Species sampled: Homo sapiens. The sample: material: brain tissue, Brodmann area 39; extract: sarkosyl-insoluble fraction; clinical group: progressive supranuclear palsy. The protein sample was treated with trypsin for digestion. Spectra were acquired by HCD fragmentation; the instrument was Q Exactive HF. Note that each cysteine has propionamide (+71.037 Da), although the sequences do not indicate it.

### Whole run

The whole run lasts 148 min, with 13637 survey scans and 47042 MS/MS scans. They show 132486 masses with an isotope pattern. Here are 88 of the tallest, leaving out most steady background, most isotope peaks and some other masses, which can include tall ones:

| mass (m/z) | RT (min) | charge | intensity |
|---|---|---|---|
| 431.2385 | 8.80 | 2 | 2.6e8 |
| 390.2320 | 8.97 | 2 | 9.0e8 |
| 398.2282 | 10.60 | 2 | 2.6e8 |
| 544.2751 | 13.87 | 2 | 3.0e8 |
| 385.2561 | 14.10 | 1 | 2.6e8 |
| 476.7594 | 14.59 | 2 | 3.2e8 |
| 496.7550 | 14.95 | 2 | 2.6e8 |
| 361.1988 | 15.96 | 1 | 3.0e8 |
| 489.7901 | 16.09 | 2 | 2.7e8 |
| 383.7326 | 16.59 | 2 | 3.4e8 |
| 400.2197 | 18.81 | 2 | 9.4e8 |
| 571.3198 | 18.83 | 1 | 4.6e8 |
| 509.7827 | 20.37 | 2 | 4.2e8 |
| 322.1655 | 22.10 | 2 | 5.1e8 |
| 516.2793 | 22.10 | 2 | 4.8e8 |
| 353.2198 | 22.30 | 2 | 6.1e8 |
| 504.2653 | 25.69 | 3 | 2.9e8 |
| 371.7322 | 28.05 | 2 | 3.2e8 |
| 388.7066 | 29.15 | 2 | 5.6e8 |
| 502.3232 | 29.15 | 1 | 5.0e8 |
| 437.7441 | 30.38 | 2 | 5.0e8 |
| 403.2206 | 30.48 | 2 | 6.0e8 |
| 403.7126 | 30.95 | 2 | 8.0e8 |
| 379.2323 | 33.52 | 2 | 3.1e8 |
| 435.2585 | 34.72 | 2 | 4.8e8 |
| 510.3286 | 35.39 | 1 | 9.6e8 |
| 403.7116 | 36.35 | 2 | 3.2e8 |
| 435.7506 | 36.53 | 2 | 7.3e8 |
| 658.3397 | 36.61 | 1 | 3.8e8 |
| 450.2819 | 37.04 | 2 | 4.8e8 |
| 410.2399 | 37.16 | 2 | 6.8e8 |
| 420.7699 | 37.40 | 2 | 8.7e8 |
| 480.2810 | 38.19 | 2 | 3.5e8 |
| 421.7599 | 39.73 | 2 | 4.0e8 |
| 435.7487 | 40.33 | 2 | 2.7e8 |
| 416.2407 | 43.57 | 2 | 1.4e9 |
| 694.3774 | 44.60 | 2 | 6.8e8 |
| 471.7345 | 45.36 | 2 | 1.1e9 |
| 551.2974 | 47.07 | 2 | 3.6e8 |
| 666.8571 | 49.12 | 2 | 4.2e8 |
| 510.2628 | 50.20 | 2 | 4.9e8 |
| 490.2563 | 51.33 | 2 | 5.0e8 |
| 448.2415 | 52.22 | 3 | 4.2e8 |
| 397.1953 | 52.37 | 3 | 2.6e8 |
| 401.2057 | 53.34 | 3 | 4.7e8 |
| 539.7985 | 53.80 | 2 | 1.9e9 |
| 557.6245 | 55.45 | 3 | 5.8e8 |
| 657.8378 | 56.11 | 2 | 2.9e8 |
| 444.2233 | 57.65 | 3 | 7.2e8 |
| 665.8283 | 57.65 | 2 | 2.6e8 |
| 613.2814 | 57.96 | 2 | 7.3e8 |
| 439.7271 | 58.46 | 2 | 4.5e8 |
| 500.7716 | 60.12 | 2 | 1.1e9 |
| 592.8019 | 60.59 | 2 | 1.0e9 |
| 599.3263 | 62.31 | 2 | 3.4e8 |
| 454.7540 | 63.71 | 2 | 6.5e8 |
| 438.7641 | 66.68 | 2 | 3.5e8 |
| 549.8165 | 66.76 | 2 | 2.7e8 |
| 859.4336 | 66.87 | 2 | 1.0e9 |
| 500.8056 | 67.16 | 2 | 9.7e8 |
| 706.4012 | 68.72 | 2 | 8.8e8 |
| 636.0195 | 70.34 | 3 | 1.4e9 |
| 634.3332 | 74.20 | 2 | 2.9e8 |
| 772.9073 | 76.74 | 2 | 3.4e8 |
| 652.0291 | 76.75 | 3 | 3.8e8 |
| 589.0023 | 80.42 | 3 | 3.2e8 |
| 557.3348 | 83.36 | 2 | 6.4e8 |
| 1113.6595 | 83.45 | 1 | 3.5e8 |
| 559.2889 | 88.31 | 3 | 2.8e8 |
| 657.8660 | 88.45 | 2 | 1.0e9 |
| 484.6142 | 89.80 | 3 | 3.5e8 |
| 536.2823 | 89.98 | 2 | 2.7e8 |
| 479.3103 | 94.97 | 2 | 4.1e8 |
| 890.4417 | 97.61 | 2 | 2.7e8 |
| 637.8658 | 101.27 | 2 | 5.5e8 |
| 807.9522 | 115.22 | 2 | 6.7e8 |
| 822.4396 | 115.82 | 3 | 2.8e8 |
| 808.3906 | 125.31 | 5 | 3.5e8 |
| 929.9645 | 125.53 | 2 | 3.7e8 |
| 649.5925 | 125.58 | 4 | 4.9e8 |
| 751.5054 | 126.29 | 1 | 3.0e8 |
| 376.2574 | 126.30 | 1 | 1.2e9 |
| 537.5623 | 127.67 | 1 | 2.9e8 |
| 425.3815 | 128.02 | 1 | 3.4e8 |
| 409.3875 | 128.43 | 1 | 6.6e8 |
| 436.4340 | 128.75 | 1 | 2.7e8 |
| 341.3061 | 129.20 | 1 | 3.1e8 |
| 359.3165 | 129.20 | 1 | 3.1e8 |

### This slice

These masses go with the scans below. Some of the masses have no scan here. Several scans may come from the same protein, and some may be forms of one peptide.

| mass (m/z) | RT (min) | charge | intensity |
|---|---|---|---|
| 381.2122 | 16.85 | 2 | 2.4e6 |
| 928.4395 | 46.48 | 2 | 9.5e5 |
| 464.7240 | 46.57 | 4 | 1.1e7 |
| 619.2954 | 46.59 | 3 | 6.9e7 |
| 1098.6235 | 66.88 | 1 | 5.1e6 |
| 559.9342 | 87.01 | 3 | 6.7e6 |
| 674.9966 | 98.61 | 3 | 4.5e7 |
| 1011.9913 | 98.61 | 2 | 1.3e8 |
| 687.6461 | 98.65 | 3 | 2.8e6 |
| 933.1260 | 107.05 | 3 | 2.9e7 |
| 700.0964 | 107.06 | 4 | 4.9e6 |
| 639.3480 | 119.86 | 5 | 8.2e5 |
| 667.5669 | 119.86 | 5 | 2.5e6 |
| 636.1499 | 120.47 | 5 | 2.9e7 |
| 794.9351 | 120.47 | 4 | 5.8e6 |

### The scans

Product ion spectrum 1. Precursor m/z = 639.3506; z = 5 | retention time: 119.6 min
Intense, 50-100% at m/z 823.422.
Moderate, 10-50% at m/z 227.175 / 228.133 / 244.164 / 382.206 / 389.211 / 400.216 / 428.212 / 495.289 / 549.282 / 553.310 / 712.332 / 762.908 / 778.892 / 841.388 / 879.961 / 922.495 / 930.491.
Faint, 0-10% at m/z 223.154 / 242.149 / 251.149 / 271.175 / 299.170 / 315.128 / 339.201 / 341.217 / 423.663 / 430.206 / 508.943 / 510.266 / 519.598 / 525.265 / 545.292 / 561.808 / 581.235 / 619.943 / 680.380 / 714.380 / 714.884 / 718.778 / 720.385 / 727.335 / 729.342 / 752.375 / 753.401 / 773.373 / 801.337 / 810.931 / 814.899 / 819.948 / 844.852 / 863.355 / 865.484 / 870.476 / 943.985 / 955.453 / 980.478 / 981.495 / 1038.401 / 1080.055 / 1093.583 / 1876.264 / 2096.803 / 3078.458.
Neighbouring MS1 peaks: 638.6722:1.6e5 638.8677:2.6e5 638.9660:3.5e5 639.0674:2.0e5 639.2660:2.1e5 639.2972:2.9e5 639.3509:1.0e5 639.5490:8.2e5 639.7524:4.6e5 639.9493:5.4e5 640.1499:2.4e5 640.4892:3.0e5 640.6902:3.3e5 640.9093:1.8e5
Fragment annotation: y5+ at 553.310, y9++ at 561.808, y13+++ at 549.282, y14++ +I at 879.961, y15++ +T at 930.491, b3+ +IAG at 242.149, b5+ +DA at 428.212, b6+ +P at 525.265, b9+ +LQG at 823.422, b10+ +V at 922.495, y13-NH3++ at 814.899, a5+ at 400.216, internal LGG at 228.133, internal LQG at 299.170, internal AGDA at 315.128, internal PLQ at 339.201, internal PLQGV at 495.289
Suggested sequence: IAGDAPLQGVLGGALTIP(+15.99)CHVHYLRPPPSR (35%)
Source protein: Brevican core protein (BCAN, Q96GW7), if the peptide is right

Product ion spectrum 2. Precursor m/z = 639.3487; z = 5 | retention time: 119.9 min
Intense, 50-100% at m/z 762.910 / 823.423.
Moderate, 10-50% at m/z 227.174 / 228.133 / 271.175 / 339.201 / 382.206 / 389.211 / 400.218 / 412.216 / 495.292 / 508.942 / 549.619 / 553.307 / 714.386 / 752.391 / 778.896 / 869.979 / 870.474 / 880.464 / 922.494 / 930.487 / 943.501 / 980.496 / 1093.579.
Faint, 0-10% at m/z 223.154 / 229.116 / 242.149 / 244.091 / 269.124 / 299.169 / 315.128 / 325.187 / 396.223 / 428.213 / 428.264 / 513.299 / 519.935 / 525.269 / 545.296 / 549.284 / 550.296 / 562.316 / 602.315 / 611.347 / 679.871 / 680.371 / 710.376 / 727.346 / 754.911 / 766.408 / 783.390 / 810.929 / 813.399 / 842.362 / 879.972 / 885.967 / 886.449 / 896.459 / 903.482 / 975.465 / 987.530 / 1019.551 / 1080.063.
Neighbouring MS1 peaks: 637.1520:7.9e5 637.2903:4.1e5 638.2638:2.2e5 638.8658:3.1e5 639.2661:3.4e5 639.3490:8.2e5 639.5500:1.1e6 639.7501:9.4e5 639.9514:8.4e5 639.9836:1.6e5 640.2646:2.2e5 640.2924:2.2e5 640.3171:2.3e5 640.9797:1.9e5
Fragment annotation: y5+ at 553.307, y10++ at 611.347, y11++ +H at 679.871, y13+++ +P(+15.99)C at 549.284, y14++ +I at 879.972, y15++ +T at 930.487, b3+ +IAG at 242.149, b5+ +DA at 428.213, b6+ +P at 525.269, b8+ +LQ at 766.408, b9+ +G at 823.423, b10+ +V at 922.494, a5+ at 400.218, internal LGG at 228.133, internal AGD at 244.091, internal LQG at 299.169, internal AGDA at 315.128, internal PLQ at 339.201, internal PLQG at 396.223, internal PLQGV at 495.292, y11++ isotope at 680.371
Suggested sequence: IAGDAPLQGVLGGALTIP(+15.99)CHVHYLRPPPSR (35%)
Source protein: Brevican core protein (BCAN, Q96GW7), if the peptide is right

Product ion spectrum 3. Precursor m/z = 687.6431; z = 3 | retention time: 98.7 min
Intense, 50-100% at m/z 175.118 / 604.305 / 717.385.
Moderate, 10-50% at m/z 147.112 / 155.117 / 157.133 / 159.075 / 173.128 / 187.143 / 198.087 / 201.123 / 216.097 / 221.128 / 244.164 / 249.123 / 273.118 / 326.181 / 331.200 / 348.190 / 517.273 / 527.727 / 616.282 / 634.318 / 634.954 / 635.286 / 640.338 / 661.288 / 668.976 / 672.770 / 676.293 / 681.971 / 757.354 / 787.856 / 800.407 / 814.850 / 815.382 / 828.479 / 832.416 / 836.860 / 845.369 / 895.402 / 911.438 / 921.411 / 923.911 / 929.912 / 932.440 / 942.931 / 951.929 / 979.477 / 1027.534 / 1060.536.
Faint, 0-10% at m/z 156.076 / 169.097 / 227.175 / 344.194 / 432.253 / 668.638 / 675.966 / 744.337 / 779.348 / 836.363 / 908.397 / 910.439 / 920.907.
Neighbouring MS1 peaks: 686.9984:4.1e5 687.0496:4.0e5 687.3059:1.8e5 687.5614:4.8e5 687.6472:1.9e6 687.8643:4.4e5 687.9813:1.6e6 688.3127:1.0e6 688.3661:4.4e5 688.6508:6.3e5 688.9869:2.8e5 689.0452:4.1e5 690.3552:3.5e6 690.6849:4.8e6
Fragment annotation: -
Suggested sequence: no confident match

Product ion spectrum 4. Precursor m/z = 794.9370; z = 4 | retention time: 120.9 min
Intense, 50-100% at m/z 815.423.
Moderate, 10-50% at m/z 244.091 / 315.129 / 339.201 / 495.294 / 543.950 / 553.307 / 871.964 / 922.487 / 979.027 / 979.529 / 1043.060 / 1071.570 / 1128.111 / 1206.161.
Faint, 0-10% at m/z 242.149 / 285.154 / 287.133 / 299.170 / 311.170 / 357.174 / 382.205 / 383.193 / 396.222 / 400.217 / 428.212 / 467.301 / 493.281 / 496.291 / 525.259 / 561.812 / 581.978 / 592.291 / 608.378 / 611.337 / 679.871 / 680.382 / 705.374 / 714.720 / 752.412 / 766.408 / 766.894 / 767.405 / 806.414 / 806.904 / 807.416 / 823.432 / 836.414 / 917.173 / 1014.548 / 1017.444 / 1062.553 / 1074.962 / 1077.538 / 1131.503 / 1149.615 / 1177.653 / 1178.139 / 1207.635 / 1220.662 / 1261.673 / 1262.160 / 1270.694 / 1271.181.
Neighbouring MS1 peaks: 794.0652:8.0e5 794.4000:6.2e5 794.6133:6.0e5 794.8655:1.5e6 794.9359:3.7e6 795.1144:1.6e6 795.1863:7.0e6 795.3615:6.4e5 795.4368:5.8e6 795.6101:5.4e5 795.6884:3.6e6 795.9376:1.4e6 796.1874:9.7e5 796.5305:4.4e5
Fragment annotation: y5+ at 553.307, y8++ +YLR at 493.281, y9++ +H at 561.812, y10++ +V at 611.337, y11++ +H at 679.871, y12++ +C at 766.894, y13++ +P at 815.423, y13+++ at 543.950, y14++ +I at 871.964, y16++ +LT at 979.027, y17++ +A at 1014.548, y18++ +G at 1043.060, y19++ +G at 1071.570, y19+++ at 714.720, y20++ +L at 1128.111, y20+++ at 752.412, y21++ +V at 1177.653, y22++ +G at 1206.161, y25+++ +PLQ at 917.173, b3+ +IAG at 242.149, b4+ +D at 357.174, b5+ +A at 428.212, b6+ +P at 525.259, b8+ +LQ at 766.408, b9+ +G at 823.432, b10+ +V at 922.487, b13+ +LGG at 1149.615, b14+ +A at 1220.662, y13-NH3++ at 806.904, y19-H2O++ at 1062.553, y23-NH3++ at 1261.673, b9-NH3+ at 806.414, a5+ at 400.217, internal AGD at 244.091, internal QGV at 285.154, internal LQG at 299.170, internal AGDA at 315.129, internal PLQ at 339.201, internal PLQG at 396.222, internal PLQGV at 495.294, internal PLQGVL at 608.378, y16++ isotope at 979.529
Suggested sequence: IAGDAPLQGVLGGALTIPCHVHYLRPPPSR (99%)
Source protein: Brevican core protein (BCAN, Q96GW7)

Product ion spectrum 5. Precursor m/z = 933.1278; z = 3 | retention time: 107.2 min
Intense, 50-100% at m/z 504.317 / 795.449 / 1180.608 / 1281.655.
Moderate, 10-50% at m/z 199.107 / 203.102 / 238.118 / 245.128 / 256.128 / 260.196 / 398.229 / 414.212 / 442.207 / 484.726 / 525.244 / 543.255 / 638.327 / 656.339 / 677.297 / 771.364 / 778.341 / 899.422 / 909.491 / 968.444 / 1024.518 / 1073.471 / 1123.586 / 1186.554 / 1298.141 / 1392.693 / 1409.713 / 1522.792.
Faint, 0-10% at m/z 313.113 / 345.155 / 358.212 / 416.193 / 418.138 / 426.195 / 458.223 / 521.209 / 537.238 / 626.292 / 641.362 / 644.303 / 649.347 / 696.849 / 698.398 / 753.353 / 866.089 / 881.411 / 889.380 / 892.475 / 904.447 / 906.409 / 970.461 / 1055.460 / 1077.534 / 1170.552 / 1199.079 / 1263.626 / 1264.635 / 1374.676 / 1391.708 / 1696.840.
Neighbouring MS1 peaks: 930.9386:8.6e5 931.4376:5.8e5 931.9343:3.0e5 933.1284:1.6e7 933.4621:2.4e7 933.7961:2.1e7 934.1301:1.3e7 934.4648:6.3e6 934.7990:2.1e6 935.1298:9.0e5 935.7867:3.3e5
Fragment annotation: y2+ +IK at 260.196, y4+ +PF at 504.317, y6+ +GH at 698.398, y7+ +P at 795.449, y7++ at 398.229, y8+ +N at 909.491, y9+ +D at 1024.518, y10+ +V at 1123.586, y11+ +G at 1180.608, y12+ +T at 1281.655, y13+ +Q at 1409.713, y14+ +I at 1522.792, y15+ +C at 1696.840, y17++ +DQ at 970.461, y19++ +TL at 1077.534, y21++ +GW at 1199.079, y23++ +PT at 1298.141, b2+ +TT at 203.102, b5+ +PTG at 458.223, b6+ +W at 644.303, y12-NH3+ at 1264.635, y13-H2O+ at 1391.708, y13-NH3+ at 1392.693, y13-NH3++ at 696.849, y16-NH3++ at 904.447, b6-H2O+ at 626.292, internal TP at 199.107, internal PTG-H2O at 238.118, internal PF at 245.128, internal PTG at 256.128, internal TGW at 345.155, internal PFI at 358.212, internal QCI at 416.193, internal DQC at 418.138, internal VDNP at 426.195, internal PTGW at 442.207, internal PTGWT at 543.255, internal PGHPFI at 649.347, internal PTGWTL at 656.339
Suggested sequence: TTPTGWTLDQCIQTGVDNPGHPFIK (99%)
Source protein: Creatine kinase U-type, mitochondrial (CKMT1A, P12532)

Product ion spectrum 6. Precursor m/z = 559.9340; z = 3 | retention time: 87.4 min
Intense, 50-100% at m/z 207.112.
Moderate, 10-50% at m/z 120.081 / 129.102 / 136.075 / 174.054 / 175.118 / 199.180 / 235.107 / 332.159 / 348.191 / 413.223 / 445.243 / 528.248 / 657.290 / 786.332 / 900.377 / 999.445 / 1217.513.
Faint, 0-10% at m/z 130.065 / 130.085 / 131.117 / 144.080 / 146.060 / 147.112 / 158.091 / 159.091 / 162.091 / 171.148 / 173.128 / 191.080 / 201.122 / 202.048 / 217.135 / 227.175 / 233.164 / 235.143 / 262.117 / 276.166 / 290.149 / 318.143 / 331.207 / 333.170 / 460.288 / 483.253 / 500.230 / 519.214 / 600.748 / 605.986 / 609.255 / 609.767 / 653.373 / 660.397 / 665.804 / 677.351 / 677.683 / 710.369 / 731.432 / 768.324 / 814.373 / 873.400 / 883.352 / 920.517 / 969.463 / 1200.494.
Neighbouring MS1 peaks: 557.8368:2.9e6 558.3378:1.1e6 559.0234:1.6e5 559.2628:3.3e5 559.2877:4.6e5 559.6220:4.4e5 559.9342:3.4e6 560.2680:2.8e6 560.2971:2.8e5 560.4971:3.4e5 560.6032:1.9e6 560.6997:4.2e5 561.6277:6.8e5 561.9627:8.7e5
Fragment annotation: y1+ +R at 175.118, y2+ +T at 276.166, y3+ +H at 413.223, y4+ +D at 528.248, y5+ +E at 657.290, y6+ +E at 786.332, y7+ +N at 900.377, y8+ +V at 999.445, y8++ at 500.230, y9+ +W(+31.99) at 1217.513, y9++ at 609.255, y10++ +I at 665.804, b2+ +SF at 235.107, b3+ +L at 348.191, y1-NH3+ at 158.091, y6-H2O+ at 768.324, y7-NH3+ at 883.352, y9-NH3+ at 1200.494, y9-NH3++ at 600.748, a2+ at 207.112, internal LI-CO at 199.180, internal LI at 227.175, internal W(+31.99)V-CO at 290.149, internal W(+31.99)V at 318.143, internal IW(+31.99) at 332.159, internal LIW(+31.99) at 445.243, imm F at 120.081, imm W at 159.091
Suggested sequence: SFLIW(+31.99)VNEEDHTR (90%)
Source protein: Creatine kinase U-type, mitochondrial (CKMT1A, P12532)

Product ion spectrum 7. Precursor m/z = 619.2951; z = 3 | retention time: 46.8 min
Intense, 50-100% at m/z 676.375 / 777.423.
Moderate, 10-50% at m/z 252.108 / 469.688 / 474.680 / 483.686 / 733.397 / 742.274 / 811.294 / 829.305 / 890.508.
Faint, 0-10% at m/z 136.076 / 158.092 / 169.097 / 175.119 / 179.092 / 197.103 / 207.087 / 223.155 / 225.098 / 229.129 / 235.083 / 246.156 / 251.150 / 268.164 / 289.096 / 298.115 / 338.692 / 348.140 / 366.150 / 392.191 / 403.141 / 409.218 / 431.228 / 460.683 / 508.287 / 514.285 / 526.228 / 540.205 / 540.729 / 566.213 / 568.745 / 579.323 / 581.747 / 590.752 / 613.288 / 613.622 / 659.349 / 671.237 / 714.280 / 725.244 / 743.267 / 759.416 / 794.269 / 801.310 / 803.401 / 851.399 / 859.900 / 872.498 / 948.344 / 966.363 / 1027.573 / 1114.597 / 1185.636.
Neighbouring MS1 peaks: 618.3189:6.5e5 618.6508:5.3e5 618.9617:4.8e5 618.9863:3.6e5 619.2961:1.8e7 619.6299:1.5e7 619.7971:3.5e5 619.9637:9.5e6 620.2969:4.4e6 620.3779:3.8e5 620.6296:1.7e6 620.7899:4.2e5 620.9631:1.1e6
Fragment annotation: y1+ +R at 175.119, y2+ +A at 246.156, y3+ +Y at 409.218, y4+ +V at 508.287, y5+ +A at 579.323, y6+ +P at 676.375, y6++ at 338.692, y7+ +T at 777.423, y8+ +L at 890.508, y9+ +H at 1027.573, y9++ at 514.285, y10+ +S at 1114.597, y11+ +A at 1185.636, y15++ at 859.900, b2+ +HN at 252.108, b3+ +N at 366.150, b5+ +CM at 671.237, b6+ +A at 742.274, b7+ +S at 829.305, b8+ +H at 966.363, b8++ at 483.686, b10++ +LT at 590.752, y1-NH3+ at 158.092, y2-NH3+ at 229.129, y3-NH3+ at 392.191, y6-NH3+ at 659.349, y7-H2O+ at 759.416, y8-H2O+ at 872.498, y15-NH3++ at 851.399, b2-NH3+ at 235.083, b3-H2O+ at 348.140, b6-NH3+ at 725.244, b7-H2O+ at 811.294, b8-H2O++ at 474.680, b10-H2O++ at 581.747, a6+ at 714.280, a7+ at 801.310, precursor-H2O+++ at 613.288, precursor-NH3+++ at 613.622, internal PA at 169.097, internal SH-CO at 197.103, internal SH-H2O at 207.087, internal HL-CO at 223.155, internal SH at 225.098, internal HL at 251.150, internal PAV at 268.164, internal NC at 289.096, internal NNC at 403.141, internal PAVY at 431.228, imm Y at 136.076
Suggested sequence: HNNCMASHLTPAVYAR (99%)
Source protein: Creatine kinase U-type, mitochondrial (CKMT1A, P12532)

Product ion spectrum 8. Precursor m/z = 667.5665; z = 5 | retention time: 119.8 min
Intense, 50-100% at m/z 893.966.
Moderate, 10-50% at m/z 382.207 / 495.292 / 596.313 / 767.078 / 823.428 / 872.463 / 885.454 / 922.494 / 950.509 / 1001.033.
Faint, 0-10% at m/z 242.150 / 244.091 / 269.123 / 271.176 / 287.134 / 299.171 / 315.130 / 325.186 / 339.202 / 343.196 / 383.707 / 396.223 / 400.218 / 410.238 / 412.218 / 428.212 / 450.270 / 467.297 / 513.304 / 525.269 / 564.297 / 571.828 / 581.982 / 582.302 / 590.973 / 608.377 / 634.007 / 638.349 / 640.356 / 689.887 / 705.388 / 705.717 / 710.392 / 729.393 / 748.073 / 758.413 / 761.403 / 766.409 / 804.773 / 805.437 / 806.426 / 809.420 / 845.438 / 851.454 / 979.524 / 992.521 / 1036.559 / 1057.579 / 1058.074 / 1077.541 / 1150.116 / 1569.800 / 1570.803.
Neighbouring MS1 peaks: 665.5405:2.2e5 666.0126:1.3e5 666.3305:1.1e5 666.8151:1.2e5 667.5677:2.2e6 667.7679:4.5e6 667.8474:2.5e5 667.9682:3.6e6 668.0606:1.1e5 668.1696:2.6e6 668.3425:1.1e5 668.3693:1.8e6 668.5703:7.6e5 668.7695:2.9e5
Against scan 4, the neutral mass is about 157.08 Da heavier. Recurring here: that scan's b3+, b5+, b6+, b8+, b9+ and b10+. Shifted by that mass, divided by the ion's charge: that scan's y5+ to 710.392 (y6+ here), y8++ to 571.828 (y9++ here), y9++ to 640.356 (y10++ here), y10++ to 689.887 (y11++ here), y11++ to 758.413 (y12++ here).
Fragment annotation: y6+ at 710.392, y9++ +YLR at 571.828, y10++ +H at 640.356, y11++ +V at 689.887, y12++ +H at 758.413, y13++ +C at 845.438, y14++ +P at 893.966, y14+++ at 596.313, y15++ +I at 950.509, y15+++ at 634.007, y16++ +T at 1001.033, y17++ +L at 1057.579, y17+++ at 705.388, y19+++ +GA at 748.073, y20++ +G at 1150.116, y20+++ at 767.078, y21+++ +L at 804.773, b3+ +IAG at 242.150, b5+ +DA at 428.212, b6+ +P at 525.269, b7+ +L at 638.349, b8+ +Q at 766.409, b9+ +G at 823.428, b10+ +V at 922.494, y14-NH3++ at 885.454, y16-NH3++ at 992.521, a5+ at 400.218, internal AGD at 244.091, internal LQG at 299.171, internal AGDA at 315.130, internal PLQ at 339.202, internal GALT at 343.196, internal PLQG at 396.223, internal APLQ at 410.238, internal PLQGV at 495.292, internal PLQGVL at 608.377, y17+++ isotope at 705.717, y17++ isotope at 1058.074
Suggested sequence: IAGDAPLQGVLGGALTIPCHVHYLRPPPSR(+0.98)R (50%); or IAGDAPLQGVLGGALTIPCHVHYLRPPPSRR(+0.98) (25%)
Source protein: Brevican core protein (BCAN, Q96GW7), if the peptide is right

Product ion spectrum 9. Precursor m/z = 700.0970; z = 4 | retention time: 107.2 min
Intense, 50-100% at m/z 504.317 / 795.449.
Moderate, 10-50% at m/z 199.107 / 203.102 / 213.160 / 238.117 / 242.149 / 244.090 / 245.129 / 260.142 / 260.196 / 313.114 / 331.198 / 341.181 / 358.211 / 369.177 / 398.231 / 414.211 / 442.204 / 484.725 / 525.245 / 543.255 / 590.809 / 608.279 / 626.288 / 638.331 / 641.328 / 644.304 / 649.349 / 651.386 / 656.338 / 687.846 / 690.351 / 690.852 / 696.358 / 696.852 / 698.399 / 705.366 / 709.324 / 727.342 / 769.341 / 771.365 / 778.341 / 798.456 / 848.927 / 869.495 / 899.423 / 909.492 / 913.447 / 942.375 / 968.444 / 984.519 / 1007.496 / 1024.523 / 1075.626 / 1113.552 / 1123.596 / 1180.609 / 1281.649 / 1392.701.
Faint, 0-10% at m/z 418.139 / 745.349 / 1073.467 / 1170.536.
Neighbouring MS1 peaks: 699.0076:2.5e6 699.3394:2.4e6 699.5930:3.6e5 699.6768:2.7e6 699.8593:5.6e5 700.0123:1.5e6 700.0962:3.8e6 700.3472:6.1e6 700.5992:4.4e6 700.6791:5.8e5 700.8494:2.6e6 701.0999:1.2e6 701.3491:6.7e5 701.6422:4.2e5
The same neutral mass as scan 5, at another charge and at about the same time. Shared peaks include scan 5's y6+, y7+, y7++, y8+, y9+, y10+, y11+ and y12+.
Fragment annotation: y2+ +IK at 260.196, y4+ +PF at 504.317, y6+ +GH at 698.399, y7+ +P at 795.449, y7++ at 398.231, y8+ +N at 909.492, y9+ +D at 1024.523, y10+ +V at 1123.596, y11+ +G at 1180.609, y11++ at 590.809, y12+ +T at 1281.649, y12++ at 641.328, y13++ +Q at 705.366, y15++ +CI at 848.927, b2+ +TT at 203.102, b6+ at 644.304, b7+ +T at 745.349, y9-NH3+ at 1007.496, y13-NH3+ at 1392.701, y13-H2O++ at 696.358, y13-NH3++ at 696.852, b6-H2O+ at 626.288, b7-H2O+ at 727.342, internal TP at 199.107, internal IQ at 242.149, internal DQ at 244.090, internal PF at 245.129, internal PFI at 358.211, internal DQC at 418.139, internal PTGWT at 543.255, internal PGHPFI at 649.349, internal PTGWTL at 656.338
Suggested sequence: TTPTGWTLDQCIQTGVDNPGHPFIK (99%)
Source protein: Creatine kinase U-type, mitochondrial (CKMT1A, P12532)

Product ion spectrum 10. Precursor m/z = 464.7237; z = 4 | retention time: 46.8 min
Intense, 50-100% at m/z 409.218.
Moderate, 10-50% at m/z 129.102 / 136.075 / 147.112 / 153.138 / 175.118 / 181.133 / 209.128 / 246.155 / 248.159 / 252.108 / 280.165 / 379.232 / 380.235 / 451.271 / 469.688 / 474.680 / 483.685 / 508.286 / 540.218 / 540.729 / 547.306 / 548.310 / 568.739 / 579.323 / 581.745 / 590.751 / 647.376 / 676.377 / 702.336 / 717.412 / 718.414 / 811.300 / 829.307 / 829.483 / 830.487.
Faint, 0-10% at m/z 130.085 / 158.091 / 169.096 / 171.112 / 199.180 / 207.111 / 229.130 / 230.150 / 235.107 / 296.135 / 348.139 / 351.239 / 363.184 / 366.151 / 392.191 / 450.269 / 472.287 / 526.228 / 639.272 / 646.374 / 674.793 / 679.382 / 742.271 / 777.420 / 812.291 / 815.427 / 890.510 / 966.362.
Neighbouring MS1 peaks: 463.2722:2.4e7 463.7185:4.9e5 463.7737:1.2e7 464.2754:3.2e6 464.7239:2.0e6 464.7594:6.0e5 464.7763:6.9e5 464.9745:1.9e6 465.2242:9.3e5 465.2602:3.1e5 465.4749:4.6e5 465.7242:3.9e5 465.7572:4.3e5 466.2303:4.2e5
Same neutral mass as scan 7, in a different charge state and at about the same time. Shared peaks include that scan's y1+, y2+, y3+, y4+, y5+, y6+, y7+ and y8+.
Fragment annotation: y1+ +R at 175.118, y2+ +A at 246.155, y3+ +Y at 409.218, y4+ +V at 508.286, y5+ +A at 579.323, y6+ +P at 676.377, y7+ +T at 777.420, y8+ +L at 890.510, b2+ +HN at 252.108, b3+ +N at 366.151, b6+ +CMA at 742.271, b7+ +S at 829.307, b8+ +H at 966.362, b8++ at 483.685, b10++ +LT at 590.751, b11++ +P at 639.272, b12++ +A at 674.793, y1-NH3+ at 158.091, y2-NH3+ at 229.130, y3-NH3+ at 392.191, b3-H2O+ at 348.139, b7-H2O+ at 811.300, b8-H2O++ at 474.680, b10-H2O++ at 581.745, internal PA at 169.096, internal AV at 171.112, internal YA-CO at 207.111, internal YA at 235.107, internal ASH at 296.135, imm Y at 136.075
Suggested sequence: HNNCMASHLTPAVYAR (99%)
Source protein: Creatine kinase U-type, mitochondrial (CKMT1A, P12532)

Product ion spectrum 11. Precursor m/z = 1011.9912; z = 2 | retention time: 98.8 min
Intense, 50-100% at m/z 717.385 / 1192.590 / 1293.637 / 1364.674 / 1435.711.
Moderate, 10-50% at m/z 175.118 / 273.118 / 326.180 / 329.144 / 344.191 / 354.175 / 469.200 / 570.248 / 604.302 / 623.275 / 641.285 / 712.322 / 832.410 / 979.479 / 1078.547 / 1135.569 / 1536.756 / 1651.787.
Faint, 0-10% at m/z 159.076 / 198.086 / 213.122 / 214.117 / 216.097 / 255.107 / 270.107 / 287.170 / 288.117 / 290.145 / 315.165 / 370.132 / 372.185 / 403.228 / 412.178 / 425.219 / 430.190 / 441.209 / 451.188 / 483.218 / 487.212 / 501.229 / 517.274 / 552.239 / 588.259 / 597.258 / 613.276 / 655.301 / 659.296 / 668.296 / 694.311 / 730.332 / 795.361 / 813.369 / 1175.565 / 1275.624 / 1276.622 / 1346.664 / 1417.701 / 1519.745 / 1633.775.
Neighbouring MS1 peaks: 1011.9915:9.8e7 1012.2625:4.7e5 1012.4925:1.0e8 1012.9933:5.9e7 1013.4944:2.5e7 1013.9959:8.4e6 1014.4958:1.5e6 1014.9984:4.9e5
Fragment annotation: y1+ +R at 175.118, y2+ +D at 290.145, y3+ +L at 403.228, y4+ +N at 517.274, y5+ +S at 604.302, y6+ +I at 717.385, y7+ +D at 832.410, y8+ +F at 979.479, y9+ +V at 1078.547, y10+ +G at 1135.569, y11+ +G at 1192.590, y12+ +T at 1293.637, y13+ +A at 1364.674, y14+ +A at 1435.711, y15+ +T at 1536.756, y16+ +D at 1651.787, b2+ +GT at 159.076, b3+ +G at 216.097, b4+ +G at 273.118, b5+ +V at 372.185, b6+ +D at 487.212, b7+ +T at 588.259, b8+ +A at 659.296, b9+ +A at 730.332, y11-NH3+ at 1175.565, y12-H2O+ at 1275.624, y13-H2O+ at 1346.664, y14-H2O+ at 1417.701, y16-H2O+ at 1633.775, b3-H2O+ at 198.086, b4-H2O+ at 255.107, b5-H2O+ at 354.175, b6-H2O+ at 469.200, b7-H2O+ at 570.248, b8-H2O+ at 641.285, b9-H2O+ at 712.322, b10-H2O+ at 813.369, a5+ at 344.191, internal GGV at 214.117, internal DTA-H2O at 270.107, internal DTA at 288.117, internal ISN at 315.165, internal GGVD at 329.144, internal DISN at 430.190, y12-H2O+ isotope at 1276.622
Suggested sequence: GTGGVDTAATGGVFDISNLDR (99%)
Source protein: Creatine kinase U-type, mitochondrial (CKMT1A, P12532)

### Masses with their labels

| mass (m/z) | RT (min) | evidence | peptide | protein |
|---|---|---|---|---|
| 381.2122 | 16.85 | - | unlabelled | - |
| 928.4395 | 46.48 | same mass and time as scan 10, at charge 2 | HNNCMASHLTPAVYAR | CKMT1A |
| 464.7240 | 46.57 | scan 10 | HNNCMASHLTPAVYAR | CKMT1A |
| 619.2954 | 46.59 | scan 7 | HNNCMASHLTPAVYAR | CKMT1A |
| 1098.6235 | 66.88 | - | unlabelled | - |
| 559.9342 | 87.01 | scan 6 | SFLIW(+31.99)VNEEDHTR | CKMT1A |
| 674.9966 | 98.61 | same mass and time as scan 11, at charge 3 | GTGGVDTAATGGVFDISNLDR | CKMT1A |
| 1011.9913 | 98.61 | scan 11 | GTGGVDTAATGGVFDISNLDR | CKMT1A |
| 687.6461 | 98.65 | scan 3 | unlabelled | - |
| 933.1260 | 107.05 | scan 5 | TTPTGWTLDQCIQTGVDNPGHPFIK | CKMT1A |
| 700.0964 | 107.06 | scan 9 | TTPTGWTLDQCIQTGVDNPGHPFIK | CKMT1A |
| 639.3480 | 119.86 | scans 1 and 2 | IAGDAPLQGVLGGALTIP(+15.99)CHVHYLRPPPSR (only a guess) | BCAN, if the peptide is right |
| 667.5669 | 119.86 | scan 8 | IAGDAPLQGVLGGALTIPCHVHYLRPPPSR(+0.98)R (uncertain) | BCAN, if the peptide is right |
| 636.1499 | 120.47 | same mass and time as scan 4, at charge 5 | IAGDAPLQGVLGGALTIPCHVHYLRPPPSR | BCAN |
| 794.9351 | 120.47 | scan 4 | IAGDAPLQGVLGGALTIPCHVHYLRPPPSR | BCAN |

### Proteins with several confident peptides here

- Scans 5, 6, 7, 9, 10 and 11: 4 peptides of Creatine kinase U-type, mitochondrial (CKMT1A, P12532). These scans cover residues 59-74, 79-103, 257-269 and 354-374 of its 417 residues.